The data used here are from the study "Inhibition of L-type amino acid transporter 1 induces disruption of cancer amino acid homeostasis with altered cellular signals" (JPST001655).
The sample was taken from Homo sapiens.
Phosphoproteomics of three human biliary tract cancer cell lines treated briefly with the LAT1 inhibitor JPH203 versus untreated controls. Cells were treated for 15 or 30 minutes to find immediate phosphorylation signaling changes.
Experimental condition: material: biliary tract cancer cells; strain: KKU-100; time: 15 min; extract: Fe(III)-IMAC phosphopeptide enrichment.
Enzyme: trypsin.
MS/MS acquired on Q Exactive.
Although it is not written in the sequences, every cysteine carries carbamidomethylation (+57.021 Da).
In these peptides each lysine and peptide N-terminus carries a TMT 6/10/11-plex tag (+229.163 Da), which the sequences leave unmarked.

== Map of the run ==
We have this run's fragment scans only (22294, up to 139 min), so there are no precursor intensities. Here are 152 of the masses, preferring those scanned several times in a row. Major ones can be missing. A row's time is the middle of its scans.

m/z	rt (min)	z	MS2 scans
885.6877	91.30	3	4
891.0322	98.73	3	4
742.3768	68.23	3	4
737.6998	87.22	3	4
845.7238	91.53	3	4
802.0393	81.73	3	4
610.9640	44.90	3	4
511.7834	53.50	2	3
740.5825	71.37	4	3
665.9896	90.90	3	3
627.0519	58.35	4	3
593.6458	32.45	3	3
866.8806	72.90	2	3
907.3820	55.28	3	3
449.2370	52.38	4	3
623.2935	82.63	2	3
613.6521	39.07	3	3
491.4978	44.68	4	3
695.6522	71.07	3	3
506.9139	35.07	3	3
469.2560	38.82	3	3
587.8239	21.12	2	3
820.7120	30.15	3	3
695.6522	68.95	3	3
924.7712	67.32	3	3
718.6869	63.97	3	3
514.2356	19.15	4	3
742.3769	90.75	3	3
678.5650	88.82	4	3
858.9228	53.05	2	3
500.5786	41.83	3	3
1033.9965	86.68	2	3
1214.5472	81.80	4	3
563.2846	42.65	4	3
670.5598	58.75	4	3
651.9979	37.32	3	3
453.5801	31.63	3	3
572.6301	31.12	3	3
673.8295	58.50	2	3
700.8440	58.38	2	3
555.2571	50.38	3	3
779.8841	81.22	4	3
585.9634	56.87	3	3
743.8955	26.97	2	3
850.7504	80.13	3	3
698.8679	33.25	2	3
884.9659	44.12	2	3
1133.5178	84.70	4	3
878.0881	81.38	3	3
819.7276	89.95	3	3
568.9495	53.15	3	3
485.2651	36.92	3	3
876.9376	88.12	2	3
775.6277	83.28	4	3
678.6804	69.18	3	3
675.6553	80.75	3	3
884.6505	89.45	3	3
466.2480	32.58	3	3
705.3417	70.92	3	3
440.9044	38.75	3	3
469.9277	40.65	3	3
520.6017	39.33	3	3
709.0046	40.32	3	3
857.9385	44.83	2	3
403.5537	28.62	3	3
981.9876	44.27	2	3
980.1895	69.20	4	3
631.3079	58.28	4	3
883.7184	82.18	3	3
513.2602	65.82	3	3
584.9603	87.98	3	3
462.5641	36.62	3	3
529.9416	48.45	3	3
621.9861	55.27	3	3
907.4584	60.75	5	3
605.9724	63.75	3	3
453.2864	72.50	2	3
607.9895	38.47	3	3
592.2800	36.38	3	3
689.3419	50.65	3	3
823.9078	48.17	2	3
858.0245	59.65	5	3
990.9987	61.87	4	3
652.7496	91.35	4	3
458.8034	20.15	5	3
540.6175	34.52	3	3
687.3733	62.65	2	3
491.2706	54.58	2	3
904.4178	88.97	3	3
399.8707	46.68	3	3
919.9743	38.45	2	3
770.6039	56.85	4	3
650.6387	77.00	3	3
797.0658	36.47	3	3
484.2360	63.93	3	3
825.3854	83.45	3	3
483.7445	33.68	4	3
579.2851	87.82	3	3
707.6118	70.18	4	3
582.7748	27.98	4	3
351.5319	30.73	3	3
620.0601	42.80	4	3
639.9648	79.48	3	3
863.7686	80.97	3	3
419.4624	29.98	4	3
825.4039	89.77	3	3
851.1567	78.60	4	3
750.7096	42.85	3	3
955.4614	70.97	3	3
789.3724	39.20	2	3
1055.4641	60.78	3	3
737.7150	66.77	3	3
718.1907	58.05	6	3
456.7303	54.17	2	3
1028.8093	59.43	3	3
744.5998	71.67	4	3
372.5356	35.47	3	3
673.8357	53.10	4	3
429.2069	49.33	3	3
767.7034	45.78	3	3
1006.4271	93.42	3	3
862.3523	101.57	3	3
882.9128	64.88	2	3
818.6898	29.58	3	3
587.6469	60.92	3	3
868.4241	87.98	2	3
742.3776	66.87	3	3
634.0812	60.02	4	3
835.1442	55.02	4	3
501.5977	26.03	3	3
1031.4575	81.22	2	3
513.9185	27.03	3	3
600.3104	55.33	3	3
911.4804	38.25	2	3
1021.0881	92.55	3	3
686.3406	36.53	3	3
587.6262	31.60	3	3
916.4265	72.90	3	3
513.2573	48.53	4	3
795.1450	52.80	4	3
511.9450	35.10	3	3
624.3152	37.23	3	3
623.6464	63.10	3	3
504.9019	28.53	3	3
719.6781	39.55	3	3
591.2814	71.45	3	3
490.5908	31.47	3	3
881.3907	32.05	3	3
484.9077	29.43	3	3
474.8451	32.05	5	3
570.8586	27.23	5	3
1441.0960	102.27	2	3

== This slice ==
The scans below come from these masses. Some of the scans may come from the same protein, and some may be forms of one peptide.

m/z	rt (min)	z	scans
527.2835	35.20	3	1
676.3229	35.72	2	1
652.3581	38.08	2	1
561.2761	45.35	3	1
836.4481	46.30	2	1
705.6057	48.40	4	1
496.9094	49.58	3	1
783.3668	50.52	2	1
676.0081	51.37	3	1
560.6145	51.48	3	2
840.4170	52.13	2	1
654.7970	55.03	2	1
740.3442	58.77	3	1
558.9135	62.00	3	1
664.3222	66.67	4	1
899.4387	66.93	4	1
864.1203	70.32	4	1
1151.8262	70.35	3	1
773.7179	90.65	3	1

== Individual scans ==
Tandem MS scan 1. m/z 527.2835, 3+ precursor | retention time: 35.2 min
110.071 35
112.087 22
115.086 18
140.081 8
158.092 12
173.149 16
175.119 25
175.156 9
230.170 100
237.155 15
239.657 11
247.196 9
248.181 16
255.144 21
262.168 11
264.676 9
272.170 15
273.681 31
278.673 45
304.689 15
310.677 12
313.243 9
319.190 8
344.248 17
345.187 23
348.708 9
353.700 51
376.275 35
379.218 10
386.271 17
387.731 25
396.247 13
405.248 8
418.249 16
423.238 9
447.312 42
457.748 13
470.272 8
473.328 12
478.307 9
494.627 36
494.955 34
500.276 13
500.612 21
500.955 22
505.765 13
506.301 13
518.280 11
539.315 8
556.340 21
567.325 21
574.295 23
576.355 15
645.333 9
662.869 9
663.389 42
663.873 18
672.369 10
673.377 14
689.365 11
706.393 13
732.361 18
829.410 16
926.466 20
Fragment annotation: 376.275 y1 +K, 447.312 y2 +A, 576.355 y3 +E, 663.389 y4 +S, 386.271 b1 +R, 262.168 b2^2 +H, 319.190 b3^2 +N, 506.301 b2-NH3, 310.677 b3-NH3^2, 706.393 b4-H3PO4, 353.700 b4-H3PO4^2, 518.280 b7-H3PO4^2, 494.627 p-H3PO4^3, 110.071 immonium H, 112.087 immonium R-NH3, 230.170 cleaved tag
Proposed sequence: RHNS[Phospho]ISEAK
Reliability: secure, 99%
Alternative assignments: nothing close
Source protein: 1-phosphatidylinositol 4,5-bisphosphate phosphodiesterase beta-3 (PLCB3, Q01970)

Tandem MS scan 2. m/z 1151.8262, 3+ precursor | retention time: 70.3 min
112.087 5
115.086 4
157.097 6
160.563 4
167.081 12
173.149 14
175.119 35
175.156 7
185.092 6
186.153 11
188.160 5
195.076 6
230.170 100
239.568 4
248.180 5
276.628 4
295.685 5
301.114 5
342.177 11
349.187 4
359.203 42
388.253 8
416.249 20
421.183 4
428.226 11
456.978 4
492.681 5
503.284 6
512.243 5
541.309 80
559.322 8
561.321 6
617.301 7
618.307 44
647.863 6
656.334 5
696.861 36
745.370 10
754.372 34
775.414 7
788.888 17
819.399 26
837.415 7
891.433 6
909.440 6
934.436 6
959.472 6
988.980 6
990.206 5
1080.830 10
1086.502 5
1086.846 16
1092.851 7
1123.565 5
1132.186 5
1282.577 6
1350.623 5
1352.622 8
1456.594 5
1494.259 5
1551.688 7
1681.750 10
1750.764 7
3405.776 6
Fragment annotation: 175.119 y1 +R, 359.203 y3 +PS, 416.249 b1 +W, 503.284 b2 +S, 618.307 b3 +D, 696.861 b8^2, 754.372 b9^2 +D, 342.177 y3-NH3, 428.226 y4-H3PO4, 541.309 y5-H3PO4, 656.334 y6-H3PO4, 819.399 y7-H3PO4, 1282.577 y11-H3PO4, 1681.750 y16-H3PO4, 745.370 b9-H2O^2, 788.888 b10-H3PO4^2, 837.415 b11-H3PO4^2, 909.440 b13-H3PO4^2, 388.253 a1, 157.097 internal PS-CO, 167.081 internal PS-H2O, 185.092 internal PS, 301.114 internal GQD, 112.087 immonium R-NH3, 230.170 cleaved tag
Proposed sequence: WSDSSKQDDS[Phospho]PSGASYGQDYDLS[Phospho]PSR
Reliability: secure, 98%
Alternative assignments: nothing close
Source protein: Cyclin-dependent kinase 12 (CDK12, Q9NYV4)

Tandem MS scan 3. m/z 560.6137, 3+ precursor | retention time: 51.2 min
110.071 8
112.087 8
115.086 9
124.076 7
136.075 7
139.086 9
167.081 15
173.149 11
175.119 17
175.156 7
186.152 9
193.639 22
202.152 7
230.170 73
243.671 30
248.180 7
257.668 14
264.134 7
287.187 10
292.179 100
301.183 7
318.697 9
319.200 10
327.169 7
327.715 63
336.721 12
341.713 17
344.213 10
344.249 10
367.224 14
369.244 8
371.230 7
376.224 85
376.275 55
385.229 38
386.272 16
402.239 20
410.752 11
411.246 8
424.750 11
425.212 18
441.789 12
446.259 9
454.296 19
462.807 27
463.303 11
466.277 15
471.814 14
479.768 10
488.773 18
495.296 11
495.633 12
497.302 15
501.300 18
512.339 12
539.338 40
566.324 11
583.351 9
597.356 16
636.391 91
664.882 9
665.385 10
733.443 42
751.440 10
Fragment annotation: 376.275 y1 +K, 539.338 y2 +Y, 636.391 y3 +P, 318.697 y3^2, 733.443 y4 +P, 367.224 y4^2, 386.272 b1 +R, 193.639 b1^2, 257.668 b2^2 +Q, 497.302 b2-NH3, 583.351 b3-H3PO4, 292.179 b3-H3PO4^2, 341.713 b4-H3PO4^2, 425.212 b5-H3PO4^2, 112.087 immonium R-NH3, 136.075 immonium Y, 230.170 cleaved tag
Proposed sequence: RQS[Phospho]VS[Phospho]PPYK
Reliability: secure, 99%
Alternative assignments: nothing close
Source protein: Cyclin-dependent kinase 12 (CDK12, Q9NYV4)

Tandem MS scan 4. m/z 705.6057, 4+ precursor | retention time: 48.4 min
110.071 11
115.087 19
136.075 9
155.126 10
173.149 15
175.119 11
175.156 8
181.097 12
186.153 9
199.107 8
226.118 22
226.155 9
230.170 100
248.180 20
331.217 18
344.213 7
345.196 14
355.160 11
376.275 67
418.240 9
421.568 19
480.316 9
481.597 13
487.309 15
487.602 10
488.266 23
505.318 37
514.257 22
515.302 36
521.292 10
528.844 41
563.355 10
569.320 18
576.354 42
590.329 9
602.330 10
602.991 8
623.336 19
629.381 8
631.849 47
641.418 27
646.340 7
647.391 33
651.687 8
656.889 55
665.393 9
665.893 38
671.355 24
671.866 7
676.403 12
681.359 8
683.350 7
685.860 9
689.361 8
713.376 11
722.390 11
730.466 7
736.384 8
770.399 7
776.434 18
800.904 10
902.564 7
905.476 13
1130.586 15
Fragment annotation: 376.275 y1 +K, 505.318 y2 +E, 576.354 y3 +A, 647.391 y4 +A, 776.434 y5 +E, 905.476 y6 +E, 1130.586 y8 +PQ, 344.213 b1 +N, 488.266 b3 +SG, 713.376 b5 +PQ, 770.399 b6 +G, 590.329 b9^2 +PRR, 487.309 y2-H2O, 629.381 y4-H2O, 631.849 b10-H3PO4^2, 355.160 internal PQE, 230.170 cleaved tag
Proposed sequence: NSGPQGPRRT[Phospho]PTMPQEEAAEK
Reliability: probable, 95%
Alternative assignments: nothing close
Source protein: a variant or close relative of Cyclin-dependent kinase 12 (CDK12, Q9NYV4)

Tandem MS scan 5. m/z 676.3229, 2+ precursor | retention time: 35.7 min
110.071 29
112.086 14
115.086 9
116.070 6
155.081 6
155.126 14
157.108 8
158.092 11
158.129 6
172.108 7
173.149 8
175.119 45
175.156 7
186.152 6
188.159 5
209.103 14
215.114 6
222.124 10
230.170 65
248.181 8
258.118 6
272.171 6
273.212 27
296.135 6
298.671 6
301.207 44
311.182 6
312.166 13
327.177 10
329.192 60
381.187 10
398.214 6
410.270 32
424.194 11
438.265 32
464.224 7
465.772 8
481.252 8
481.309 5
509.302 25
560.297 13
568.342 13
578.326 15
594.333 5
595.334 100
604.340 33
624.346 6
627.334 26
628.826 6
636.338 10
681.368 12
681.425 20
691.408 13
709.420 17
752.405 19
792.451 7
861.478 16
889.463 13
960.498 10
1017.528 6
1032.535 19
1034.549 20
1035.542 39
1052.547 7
Fragment annotation: 175.119 y1 +R, 329.192 y3 +PG, 301.207 b1 +A, 438.265 b2 +H, 509.302 b3 +A, 709.420 b5 +SL, 157.108 y1-H2O, 158.092 y1-NH3, 215.114 y2-NH3, 311.182 y3-H2O, 312.166 y3-NH3, 398.214 y4-H3PO4, 578.326 b4-H2O, 691.408 b5-H2O, 792.451 b6-CH4SO, 273.212 a1, 410.270 a2, 481.309 a3, 681.425 a5, 627.334 p-H3PO4^2, 296.135 internal HAS, 110.071 immonium H, 112.086 immonium R-NH3, 230.170 cleaved tag
Proposed sequence: AHASLM[Oxidation]S[Phospho]PGR
Reliability: secure, 98%
Alternative assignments: nothing close
Source protein: Protein NPAT (NPAT, Q14207)

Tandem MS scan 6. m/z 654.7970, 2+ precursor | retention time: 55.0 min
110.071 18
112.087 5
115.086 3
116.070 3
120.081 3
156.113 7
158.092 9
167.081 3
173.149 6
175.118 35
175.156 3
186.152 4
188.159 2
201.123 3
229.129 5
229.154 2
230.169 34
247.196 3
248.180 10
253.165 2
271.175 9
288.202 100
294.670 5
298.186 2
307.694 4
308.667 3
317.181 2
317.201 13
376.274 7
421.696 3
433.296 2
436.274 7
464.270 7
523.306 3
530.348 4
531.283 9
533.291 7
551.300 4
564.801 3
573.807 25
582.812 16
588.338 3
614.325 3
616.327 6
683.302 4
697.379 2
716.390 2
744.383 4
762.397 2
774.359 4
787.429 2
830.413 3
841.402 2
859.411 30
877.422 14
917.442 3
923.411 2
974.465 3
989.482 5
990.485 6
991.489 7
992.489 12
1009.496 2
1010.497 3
Fragment annotation: 175.118 y1 +R, 288.202 y2 +L, 531.283 y4 +QD, 317.201 b1 +S, 464.270 b2 +F, 158.092 y1-NH3, 271.175 y2-NH3, 614.325 y5-CH4SO, 533.291 b3-H3PO4, 923.411 b6-H3PO4, 436.274 a2, 112.087 immonium R-NH3, 120.081 immonium F, 230.169 cleaved tag
Proposed sequence: SFS[Phospho]M[Oxidation]QDLR
Reliability: secure, 99%
Alternative assignments: nothing close
Source protein: Receptor expression-enhancing protein 4 (REEP4, Q9H6H4)

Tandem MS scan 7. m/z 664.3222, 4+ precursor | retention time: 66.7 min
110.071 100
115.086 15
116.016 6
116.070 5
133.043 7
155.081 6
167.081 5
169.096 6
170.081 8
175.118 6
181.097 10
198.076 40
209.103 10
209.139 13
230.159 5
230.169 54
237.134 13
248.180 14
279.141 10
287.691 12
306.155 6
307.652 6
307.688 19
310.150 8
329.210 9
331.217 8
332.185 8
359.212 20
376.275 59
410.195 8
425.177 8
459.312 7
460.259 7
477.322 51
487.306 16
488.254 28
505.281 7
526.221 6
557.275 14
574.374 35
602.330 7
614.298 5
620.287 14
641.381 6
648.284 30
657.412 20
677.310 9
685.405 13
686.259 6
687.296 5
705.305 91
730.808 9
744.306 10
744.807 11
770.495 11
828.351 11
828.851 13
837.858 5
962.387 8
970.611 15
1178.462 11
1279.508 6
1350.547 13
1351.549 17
Fragment annotation: 376.275 y1 +K, 477.322 y2 +T, 574.374 y3 +P, 287.691 y3^2, 359.212 b1 +E, 488.254 b2 +E, 648.284 b3 +C, 705.305 b4 +G, 962.387 b6 +PC, 1178.462 b8 +TD, 1279.508 b9 +T, 1350.547 b10 +A, 744.306 b11^2 +H, 459.312 y2-H2O, 230.159 y2-H2O^2, 657.412 y4-H3PO4, 329.210 y4-H3PO4^2, 770.495 y5-H3PO4, 970.611 y7-H3PO4, 687.296 b4-H2O, 828.351 b13-H2O^2, 331.217 a1, 460.259 a2, 620.287 a3, 677.310 a4, 155.081 internal GP, 209.103 internal AH, 209.139 internal HV-CO, 237.134 internal HV, 310.150 internal TAH, 425.177 internal DTAH, 110.071 immonium H, 133.043 immonium C(cam), 230.169 cleaved tag, 744.807 b11^2 M+1, 828.851 b13-H2O^2 M+1, 1351.549 b10 M+1
Proposed sequence: EECGPCTDTAHVSLIT[Phospho]PTK
Reliability: secure, 98%
Alternative assignments: nothing close
Source protein: AN1-type zinc finger protein 3 (ZFAND3, Q9H8U3)

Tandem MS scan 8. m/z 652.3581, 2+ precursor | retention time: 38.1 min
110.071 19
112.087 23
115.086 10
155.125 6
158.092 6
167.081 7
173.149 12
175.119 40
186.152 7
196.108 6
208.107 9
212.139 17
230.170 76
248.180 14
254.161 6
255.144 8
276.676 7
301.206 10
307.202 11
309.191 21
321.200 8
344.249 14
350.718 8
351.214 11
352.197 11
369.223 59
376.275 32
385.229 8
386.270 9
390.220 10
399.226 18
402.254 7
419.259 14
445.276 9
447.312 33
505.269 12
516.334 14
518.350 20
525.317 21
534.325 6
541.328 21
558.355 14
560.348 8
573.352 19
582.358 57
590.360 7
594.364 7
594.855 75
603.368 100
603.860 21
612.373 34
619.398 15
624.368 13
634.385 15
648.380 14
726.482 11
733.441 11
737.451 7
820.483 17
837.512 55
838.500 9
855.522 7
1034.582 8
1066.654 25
Fragment annotation: 175.119 y1 +R, 369.223 y3 +PP, 386.270 b1 +R, 321.200 b4^2 +PAS, 158.092 y1-NH3, 254.161 y2-H2O, 255.144 y2-NH3, 351.214 y3-H2O, 352.197 y3-NH3, 820.483 y8-H3PO4, 624.368 b4-NH3, 737.451 b5-NH3, 837.512 b6-H3PO4, 419.259 b6-H3PO4^2, 603.368 p-H3PO4^2, 112.087 immonium R-NH3, 230.170 cleaved tag
Proposed sequence: RPASLT[Phospho]PPR
Reliability: secure, 99%
Alternative assignments: nothing close
Source protein: Ankyrin repeat domain-containing protein 53 (ANKRD53, Q8N9V6)

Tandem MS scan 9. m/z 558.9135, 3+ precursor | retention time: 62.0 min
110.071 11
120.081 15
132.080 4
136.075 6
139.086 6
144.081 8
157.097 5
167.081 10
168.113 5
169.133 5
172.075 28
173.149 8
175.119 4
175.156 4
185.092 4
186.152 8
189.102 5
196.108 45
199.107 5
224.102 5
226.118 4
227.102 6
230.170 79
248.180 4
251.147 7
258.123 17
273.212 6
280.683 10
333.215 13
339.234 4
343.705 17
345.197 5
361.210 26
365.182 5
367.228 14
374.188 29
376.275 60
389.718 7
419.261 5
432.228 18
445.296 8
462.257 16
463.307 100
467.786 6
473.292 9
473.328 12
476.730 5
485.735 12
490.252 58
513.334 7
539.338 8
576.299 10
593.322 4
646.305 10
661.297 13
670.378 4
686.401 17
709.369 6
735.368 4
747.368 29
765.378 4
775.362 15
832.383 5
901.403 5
Fragment annotation: 376.275 y1 +K, 463.307 y2 +S, 280.683 y3^2 +P, 361.210 b1 +M, 490.252 b2 +E, 445.296 y2-H2O, 686.401 y5-H3PO4, 343.705 y5-H3PO4^2, 646.305 b4-H3PO4, 333.215 a1, 462.257 a2, 120.081 immonium F, 230.170 cleaved tag
Proposed sequence: MESS[Phospho]FGS[Phospho]PSK
Reliability: favoured, 65%
Alternative assignments: MES[Phospho]SFGS[Phospho]PSK (outside chance, 35%)
The peaks do not settle the modification site.
Source protein: Activating transcription factor 7-interacting protein 1 (ATF7IP, Q6VMQ6)

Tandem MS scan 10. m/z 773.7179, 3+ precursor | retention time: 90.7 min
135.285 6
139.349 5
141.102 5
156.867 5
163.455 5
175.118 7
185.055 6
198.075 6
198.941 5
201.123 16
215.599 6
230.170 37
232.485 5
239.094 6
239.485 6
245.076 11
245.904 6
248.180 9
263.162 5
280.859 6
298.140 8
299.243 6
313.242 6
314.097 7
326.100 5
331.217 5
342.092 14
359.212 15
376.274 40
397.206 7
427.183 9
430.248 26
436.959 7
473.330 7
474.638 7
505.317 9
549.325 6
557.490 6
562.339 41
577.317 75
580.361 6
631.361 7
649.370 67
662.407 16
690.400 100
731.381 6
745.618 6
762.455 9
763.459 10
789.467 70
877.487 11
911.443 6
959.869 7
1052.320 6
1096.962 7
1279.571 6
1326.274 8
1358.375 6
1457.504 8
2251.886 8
Fragment annotation: 376.274 y1 +K, 505.317 y2 +E, 562.339 y3 +G, 649.370 y4 +S, 762.455 y5 +I, 877.487 y6 +D, 359.212 b1 +E, 430.248 b2 +A, 577.317 b3 +F, 690.400 b4 +L, 789.467 b5 +V, 631.361 y4-H2O, 331.217 a1, 549.325 a3, 662.407 a4, 201.123 internal IS, 245.076 internal DE, 230.170 cleaved tag
Proposed sequence: EAFLVLS[Phospho]DEEDISGEK
Reliability: secure, 99%
Alternative assignments: nothing close
Source protein: Activating transcription factor 7-interacting protein 1 (ATF7IP, Q6VMQ6)

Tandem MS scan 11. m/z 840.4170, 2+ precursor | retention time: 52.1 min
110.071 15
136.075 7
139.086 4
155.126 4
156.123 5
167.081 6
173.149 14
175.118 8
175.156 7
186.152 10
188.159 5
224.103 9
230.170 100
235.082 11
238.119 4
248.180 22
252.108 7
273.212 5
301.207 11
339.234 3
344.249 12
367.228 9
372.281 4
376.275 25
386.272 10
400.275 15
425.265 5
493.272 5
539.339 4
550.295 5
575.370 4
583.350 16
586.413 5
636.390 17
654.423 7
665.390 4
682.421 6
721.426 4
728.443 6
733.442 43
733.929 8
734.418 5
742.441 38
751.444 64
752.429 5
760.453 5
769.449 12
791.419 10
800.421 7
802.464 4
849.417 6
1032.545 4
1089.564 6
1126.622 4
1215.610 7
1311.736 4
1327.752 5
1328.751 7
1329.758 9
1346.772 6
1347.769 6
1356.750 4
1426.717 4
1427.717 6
The same neutral mass as scan 3, in a different charge state. Recurring here: that scan's b1, y1, y2, y3, y4 and y4^2.
Fragment annotation: 376.275 y1 +K, 539.339 y2 +Y, 636.390 y3 +P, 733.442 y4 +P, 367.228 y4^2, 386.272 b1 +R, 802.464 y5-H3PO4, 583.350 b3-H3PO4, 682.421 b4-H3PO4, 849.417 b5-H3PO4, 791.419 p-H3PO4^2, 136.075 immonium Y, 230.170 cleaved tag
Proposed sequence: RQS[Phospho]VS[Phospho]PPYK
Reliability: secure, 99%
Alternative assignments: nothing close
Source protein: Cyclin-dependent kinase 12 (CDK12, Q9NYV4)

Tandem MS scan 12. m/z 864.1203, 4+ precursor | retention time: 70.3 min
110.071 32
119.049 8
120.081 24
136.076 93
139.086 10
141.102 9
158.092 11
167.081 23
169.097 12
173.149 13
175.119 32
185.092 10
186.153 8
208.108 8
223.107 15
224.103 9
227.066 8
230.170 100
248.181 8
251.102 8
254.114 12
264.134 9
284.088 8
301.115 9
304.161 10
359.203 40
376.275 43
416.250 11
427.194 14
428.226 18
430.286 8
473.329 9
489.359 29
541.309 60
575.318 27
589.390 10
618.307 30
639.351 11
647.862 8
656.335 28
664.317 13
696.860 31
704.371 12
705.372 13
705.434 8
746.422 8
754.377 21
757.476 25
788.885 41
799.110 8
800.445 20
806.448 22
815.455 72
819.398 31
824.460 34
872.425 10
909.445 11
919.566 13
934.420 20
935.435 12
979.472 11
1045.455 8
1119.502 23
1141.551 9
Same neutral mass as scan 2, at another charge and at about the same time. Shared peaks include scan 2's b1, b3, b8^2, b9^2, y1 and y3.
Fragment annotation: 175.119 y1 +R, 359.203 y3 +PS, 416.250 b1 +W, 618.307 b3 +SD, 575.318 b6^2 +SSK, 639.351 b7^2 +Q, 696.860 b8^2 +D, 754.377 b9^2 +D, 158.092 y1-NH3, 428.226 y4-H3PO4, 541.309 y5-H3PO4, 656.335 y6-H3PO4, 819.398 y7-H3PO4, 934.420 y8-H3PO4, 1119.502 y10-H3PO4, 788.885 b10-H3PO4^2, 909.445 b13-H3PO4^2, 167.081 internal PS-H2O, 185.092 internal PS, 223.107 internal SY-CO, 251.102 internal SY, 301.115 internal GQD, 136.076 immonium Y, 230.170 cleaved tag
Proposed sequence: WSDSSKQDDS[Phospho]PSGASYGQDYDLS[Phospho]PSR
Reliability: probable, 90%
Alternative assignments: nothing close
Source protein: Cyclin-dependent kinase 12 (CDK12, Q9NYV4)

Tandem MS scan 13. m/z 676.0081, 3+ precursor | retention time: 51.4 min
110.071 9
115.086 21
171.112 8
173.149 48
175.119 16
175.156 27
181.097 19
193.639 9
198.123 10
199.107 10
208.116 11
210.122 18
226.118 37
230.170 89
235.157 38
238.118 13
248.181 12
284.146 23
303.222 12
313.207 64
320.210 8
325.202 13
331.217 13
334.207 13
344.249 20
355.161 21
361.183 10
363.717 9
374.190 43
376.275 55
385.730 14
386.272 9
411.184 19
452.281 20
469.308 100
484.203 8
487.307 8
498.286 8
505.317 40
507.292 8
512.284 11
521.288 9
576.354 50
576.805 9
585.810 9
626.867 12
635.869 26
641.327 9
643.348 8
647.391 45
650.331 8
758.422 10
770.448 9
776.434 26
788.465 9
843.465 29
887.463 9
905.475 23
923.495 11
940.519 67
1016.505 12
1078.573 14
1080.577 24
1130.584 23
Compared with scan 4, this peptide measures about 793.39 Da lighter. Recurring here: scan 4's y1, y2, y3, y4, y5, y6 and y8. Shifted by that mass, divided by the ion's charge: scan 4's b9^2 to 193.639 (b1^2 here).
Fragment annotation: 376.275 y1 +K, 505.317 y2 +E, 576.354 y3 +A, 647.391 y4 +A, 776.434 y5 +E, 905.475 y6 +E, 1130.584 y8 +PQ, 386.272 b1 +R, 193.639 b1^2, 284.146 b2^2 +T[Phospho], 487.307 y2-H2O, 758.422 y5-H2O, 887.463 y6-H2O, 1016.505 y7-NH3, 469.308 b2-H3PO4, 235.157 b2-H3PO4^2, 334.207 b4-H3PO4^2, 374.190 b4-H2O^2, 512.284 b7-H3PO4^2, 576.805 b8-H3PO4^2, 641.327 b9-H3PO4^2, 643.348 p-H3PO4^3, 171.112 internal PT-CO, 181.097 internal PT-H2O, 198.123 internal PQ-CO, 199.107 internal PT, 226.118 internal PQ, 355.161 internal PQE, 484.203 internal PQEE, 230.170 cleaved tag
Proposed sequence: RT[Phospho]PTMPQEEAAEK
Reliability: secure, 98%
Alternative assignments: nothing close
Source protein: a variant or close relative of Cyclin-dependent kinase 12 (CDK12, Q9NYV4)

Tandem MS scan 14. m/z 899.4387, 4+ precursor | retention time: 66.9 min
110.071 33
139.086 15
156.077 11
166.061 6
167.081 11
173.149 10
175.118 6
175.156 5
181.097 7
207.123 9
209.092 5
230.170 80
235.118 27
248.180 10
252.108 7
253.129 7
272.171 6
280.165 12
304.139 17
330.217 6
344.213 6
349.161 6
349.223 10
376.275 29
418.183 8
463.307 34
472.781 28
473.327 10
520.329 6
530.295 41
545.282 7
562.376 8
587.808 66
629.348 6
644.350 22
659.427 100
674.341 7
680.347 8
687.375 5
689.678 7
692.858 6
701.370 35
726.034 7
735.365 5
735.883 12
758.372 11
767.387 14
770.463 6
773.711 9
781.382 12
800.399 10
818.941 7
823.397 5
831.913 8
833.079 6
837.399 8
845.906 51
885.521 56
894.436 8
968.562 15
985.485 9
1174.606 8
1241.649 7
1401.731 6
Fragment annotation: 376.275 y1 +K, 463.307 y2 +S, 562.376 y3 +V, 659.427 y4 +P, 330.217 y4^2, 885.521 y6 +PE, 344.213 b1 +N, 472.781 b4^2 +KQD, 530.295 b5^2 +D, 1174.606 b6 +D, 587.808 b6^2, 644.350 b7^2 +L, 1401.731 b8 +N, 701.370 b8^2, 781.382 b9^2 +C, 845.906 b10^2 +E, 894.436 b11^2 +P, 770.463 y5-H2O, 968.562 y7-H3PO4, 692.858 b8-NH3^2, 837.399 b10-NH3^2, 985.485 b13-H3PO4^2, 207.123 internal PH-CO, 235.118 internal PH, 252.108 internal HN, 349.161 internal PHN, 110.071 immonium H, 230.170 cleaved tag
Proposed sequence: NKQDDDLNCEPLS[Phospho]PHNIT[Phospho]PEPVSK
Reliability: secure, 99%
Alternative assignments: nothing close
Source protein: Activating transcription factor 7-interacting protein 1 (ATF7IP, Q6VMQ6)

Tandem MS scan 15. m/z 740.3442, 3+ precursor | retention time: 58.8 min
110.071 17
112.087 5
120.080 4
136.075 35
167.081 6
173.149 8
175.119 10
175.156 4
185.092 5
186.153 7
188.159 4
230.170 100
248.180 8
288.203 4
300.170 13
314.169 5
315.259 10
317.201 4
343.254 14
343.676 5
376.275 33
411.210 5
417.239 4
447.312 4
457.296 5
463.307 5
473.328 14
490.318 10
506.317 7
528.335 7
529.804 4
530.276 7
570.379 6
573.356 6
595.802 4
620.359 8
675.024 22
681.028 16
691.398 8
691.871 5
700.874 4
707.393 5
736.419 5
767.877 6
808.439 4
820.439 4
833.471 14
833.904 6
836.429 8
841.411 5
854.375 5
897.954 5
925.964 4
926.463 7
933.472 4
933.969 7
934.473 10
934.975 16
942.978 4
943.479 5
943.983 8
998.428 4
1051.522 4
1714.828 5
Fragment annotation: 376.275 y1 +K, 490.318 y2 +N, 343.254 b1 +L, 506.317 b2 +Y, 620.359 b3 +N, 707.393 b4 +S, 836.429 b5 +E, 573.356 y3-H3PO4, 736.419 y4-H3PO4, 833.471 y5-H3PO4, 417.239 y5-H3PO4^2, 595.802 b8-H3PO4^2, 315.259 a1, 808.439 a5, 112.087 immonium R-NH3, 136.075 immonium Y, 230.170 cleaved tag
Proposed sequence: LYNSEES[Phospho]RPYT[Phospho]NK
Reliability: secure, 98%
Alternative assignments: nothing close
Source protein: Cyclin-dependent kinase 12 (CDK12, Q9NYV4)

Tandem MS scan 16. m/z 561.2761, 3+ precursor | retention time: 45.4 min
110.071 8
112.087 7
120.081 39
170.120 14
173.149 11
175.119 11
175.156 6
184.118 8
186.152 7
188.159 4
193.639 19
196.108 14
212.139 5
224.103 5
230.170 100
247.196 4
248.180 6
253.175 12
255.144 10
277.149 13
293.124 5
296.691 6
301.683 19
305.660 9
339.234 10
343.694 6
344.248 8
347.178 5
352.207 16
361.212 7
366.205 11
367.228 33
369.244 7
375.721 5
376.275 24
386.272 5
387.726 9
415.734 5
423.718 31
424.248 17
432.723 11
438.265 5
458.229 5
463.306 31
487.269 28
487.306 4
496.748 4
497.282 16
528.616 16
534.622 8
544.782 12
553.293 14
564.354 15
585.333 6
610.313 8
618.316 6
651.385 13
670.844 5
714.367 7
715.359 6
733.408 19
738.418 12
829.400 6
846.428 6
Fragment annotation: 376.275 y1 +K, 463.306 y2 +S, 564.354 y3 +T, 651.385 y4 +S, 738.418 y5 +S, 386.272 b1 +R, 193.639 b1^2, 301.683 b3-H3PO4^2, 366.205 b4-H3PO4^2, 846.428 b5-H3PO4, 423.718 b5-H3PO4^2, 528.616 p-H3PO4^3, 112.087 immonium R-NH3, 120.081 immonium F, 230.170 cleaved tag
Proposed sequence: RFS[Phospho]EDSSTSK
Reliability: secure, 99%
Alternative assignments: nothing close
Source protein: Protein NPAT (NPAT, Q14207)

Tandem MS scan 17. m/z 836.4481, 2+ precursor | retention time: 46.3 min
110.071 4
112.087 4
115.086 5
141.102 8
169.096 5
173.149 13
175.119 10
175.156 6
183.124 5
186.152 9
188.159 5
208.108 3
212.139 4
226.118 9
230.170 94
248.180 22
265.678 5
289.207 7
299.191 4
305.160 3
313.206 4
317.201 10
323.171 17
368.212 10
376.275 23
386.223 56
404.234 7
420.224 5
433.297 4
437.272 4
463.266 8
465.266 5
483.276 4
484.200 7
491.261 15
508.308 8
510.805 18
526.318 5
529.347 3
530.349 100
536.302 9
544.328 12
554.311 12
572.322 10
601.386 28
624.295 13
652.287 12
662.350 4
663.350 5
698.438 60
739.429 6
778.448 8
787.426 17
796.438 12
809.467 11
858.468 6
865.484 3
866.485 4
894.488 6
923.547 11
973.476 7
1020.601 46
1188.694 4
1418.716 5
Fragment annotation: 376.275 y1 +K, 433.297 y2 +G, 530.349 y3 +P, 601.386 y4 +A, 698.438 y5 +P, 923.547 y7 +PQ, 1020.601 y8 +P, 510.805 y8^2, 1188.694 y10 +PA, 317.201 b1 +S, 484.200 b2 +S[Phospho], 652.287 b4 +PA, 809.467 y6-NH3, 386.223 b2-H3PO4, 483.276 b3-H3PO4, 554.311 b4-H3PO4, 289.207 a1, 624.295 a4, 141.102 internal PA-CO, 169.096 internal PA, 226.118 internal PQ, 323.171 internal PPQ, 420.224 internal PPQP, 491.261 internal PAPPQ, 230.170 cleaved tag
Proposed sequence: SS[Phospho]PAPPQPAPGK
Reliability: secure, 98%
Alternative assignments: nothing close
Source protein: Cyclin-dependent kinase 12 (CDK12, Q9NYV4)

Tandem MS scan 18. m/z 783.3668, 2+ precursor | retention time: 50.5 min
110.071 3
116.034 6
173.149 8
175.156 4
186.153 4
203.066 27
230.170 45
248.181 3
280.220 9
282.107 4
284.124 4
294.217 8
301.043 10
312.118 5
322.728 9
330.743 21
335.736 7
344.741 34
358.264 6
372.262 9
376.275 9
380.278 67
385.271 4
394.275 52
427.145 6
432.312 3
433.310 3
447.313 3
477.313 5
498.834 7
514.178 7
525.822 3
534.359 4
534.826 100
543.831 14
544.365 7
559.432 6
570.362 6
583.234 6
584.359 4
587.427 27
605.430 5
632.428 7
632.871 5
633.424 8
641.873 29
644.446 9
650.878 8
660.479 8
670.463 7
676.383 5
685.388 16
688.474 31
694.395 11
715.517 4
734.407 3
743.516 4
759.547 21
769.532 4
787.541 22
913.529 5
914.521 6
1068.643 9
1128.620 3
Fragment annotation: 301.043 y2 +DS[Phospho], 587.427 b1 +K, 688.474 b2 +T, 787.541 b3 +V, 203.066 y2-H3PO4, 670.463 b2-H2O, 769.532 b3-H2O, 477.313 b5-H3PO4^2, 1068.643 b6-H3PO4, 534.826 b6-H3PO4^2, 584.359 b7-H3PO4^2, 641.873 b8-H3PO4^2, 559.432 a1, 660.479 a2, 759.547 a3, 230.170 cleaved tag
Proposed sequence: KTVPS[Phospho]DVDS[Phospho]
Reliability: secure, 99%
Alternative assignments: nothing close
Source protein: Receptor expression-enhancing protein 4 (REEP4, Q9H6H4)

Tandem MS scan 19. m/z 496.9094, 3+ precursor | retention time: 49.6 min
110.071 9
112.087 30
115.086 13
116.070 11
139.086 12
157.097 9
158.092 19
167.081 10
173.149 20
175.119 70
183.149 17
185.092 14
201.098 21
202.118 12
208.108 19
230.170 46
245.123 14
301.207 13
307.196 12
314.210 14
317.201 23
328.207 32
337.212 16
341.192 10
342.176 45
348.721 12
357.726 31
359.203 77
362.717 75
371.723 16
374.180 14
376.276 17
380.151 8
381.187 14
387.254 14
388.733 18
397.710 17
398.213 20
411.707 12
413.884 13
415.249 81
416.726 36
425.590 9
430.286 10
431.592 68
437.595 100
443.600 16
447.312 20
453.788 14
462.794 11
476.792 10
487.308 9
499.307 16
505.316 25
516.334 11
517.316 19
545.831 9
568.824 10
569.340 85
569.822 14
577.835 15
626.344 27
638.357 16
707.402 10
Fragment annotation: 175.119 y1 +R, 359.203 y3 +PS, 569.340 y5 +PL, 317.201 b1 +S, 430.286 b2 +L, 158.092 y1-NH3, 245.123 y2-NH3, 341.192 y3-H2O, 342.176 y3-NH3, 638.357 y6-H3PO4, 499.307 b3-H3PO4, 328.207 b4-H3PO4^2, 411.707 b5-H3PO4^2, 112.087 immonium R-NH3, 230.170 cleaved tag
Proposed sequence: SLS[Phospho]RS[Phospho]PLPSR
Reliability: secure, 98%
Alternative assignments: nothing close
Source protein: Cyclin-dependent kinase 12 (CDK12, Q9NYV4)

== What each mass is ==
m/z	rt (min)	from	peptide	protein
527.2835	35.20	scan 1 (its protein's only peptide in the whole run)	RHNS[Phospho]ISEAK	PLCB3 (rests on one peptide)
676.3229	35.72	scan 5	AHASLM[Oxidation]S[Phospho]PGR	NPAT
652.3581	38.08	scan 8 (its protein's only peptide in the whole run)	RPASLT[Phospho]PPR	ANKRD53 (rests on one peptide)
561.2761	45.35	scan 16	RFS[Phospho]EDSSTSK	NPAT
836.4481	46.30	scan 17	SS[Phospho]PAPPQPAPGK	CDK12
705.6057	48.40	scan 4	NSGPQGPRRT[Phospho]PTMPQEEAAEK	a variant or close relative of CDK12
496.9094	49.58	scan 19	SLS[Phospho]RS[Phospho]PLPSR	CDK12
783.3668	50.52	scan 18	KTVPS[Phospho]DVDS[Phospho]	REEP4
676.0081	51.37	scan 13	RT[Phospho]PTMPQEEAAEK	a variant or close relative of CDK12
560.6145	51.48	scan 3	RQS[Phospho]VS[Phospho]PPYK	CDK12
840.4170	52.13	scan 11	RQS[Phospho]VS[Phospho]PPYK	CDK12
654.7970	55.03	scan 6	SFS[Phospho]M[Oxidation]QDLR	REEP4
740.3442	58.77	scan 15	LYNSEES[Phospho]RPYT[Phospho]NK	CDK12
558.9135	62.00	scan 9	MESS[Phospho]FGS[Phospho]PSK (site uncertain)	ATF7IP
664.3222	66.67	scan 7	EECGPCTDTAHVSLIT[Phospho]PTK	ZFAND3
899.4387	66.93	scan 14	NKQDDDLNCEPLS[Phospho]PHNIT[Phospho]PEPVSK	ATF7IP
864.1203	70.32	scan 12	WSDSSKQDDS[Phospho]PSGASYGQDYDLS[Phospho]PSR	CDK12
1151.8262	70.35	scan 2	WSDSSKQDDS[Phospho]PSGASYGQDYDLS[Phospho]PSR	CDK12
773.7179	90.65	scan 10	EAFLVLS[Phospho]DEEDISGEK	ATF7IP

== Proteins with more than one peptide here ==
- Scans 2, 3, 4, 11, 12, 13, 15, 17 and 19: 7 peptides of Cyclin-dependent kinase 12 (CDK12, Q9NYV4) or of its close relatives.
- Scans 5 and 16: 2 peptides of Protein NPAT (NPAT, Q14207). These scans cover residues 201-210 and 1294-1303 of its 1427 residues.
- Scans 6 and 18: 2 peptides of Receptor expression-enhancing protein 4 (REEP4, Q9H6H4). These scans cover residues 150-157 and 249-257 of its 257 residues.
- Scans 9, 10 and 14: 3 peptides of Activating transcription factor 7-interacting protein 1 (ATF7IP, Q6VMQ6). These scans cover residues 101-124, 471-480 and 490-505 of its 1270 residues.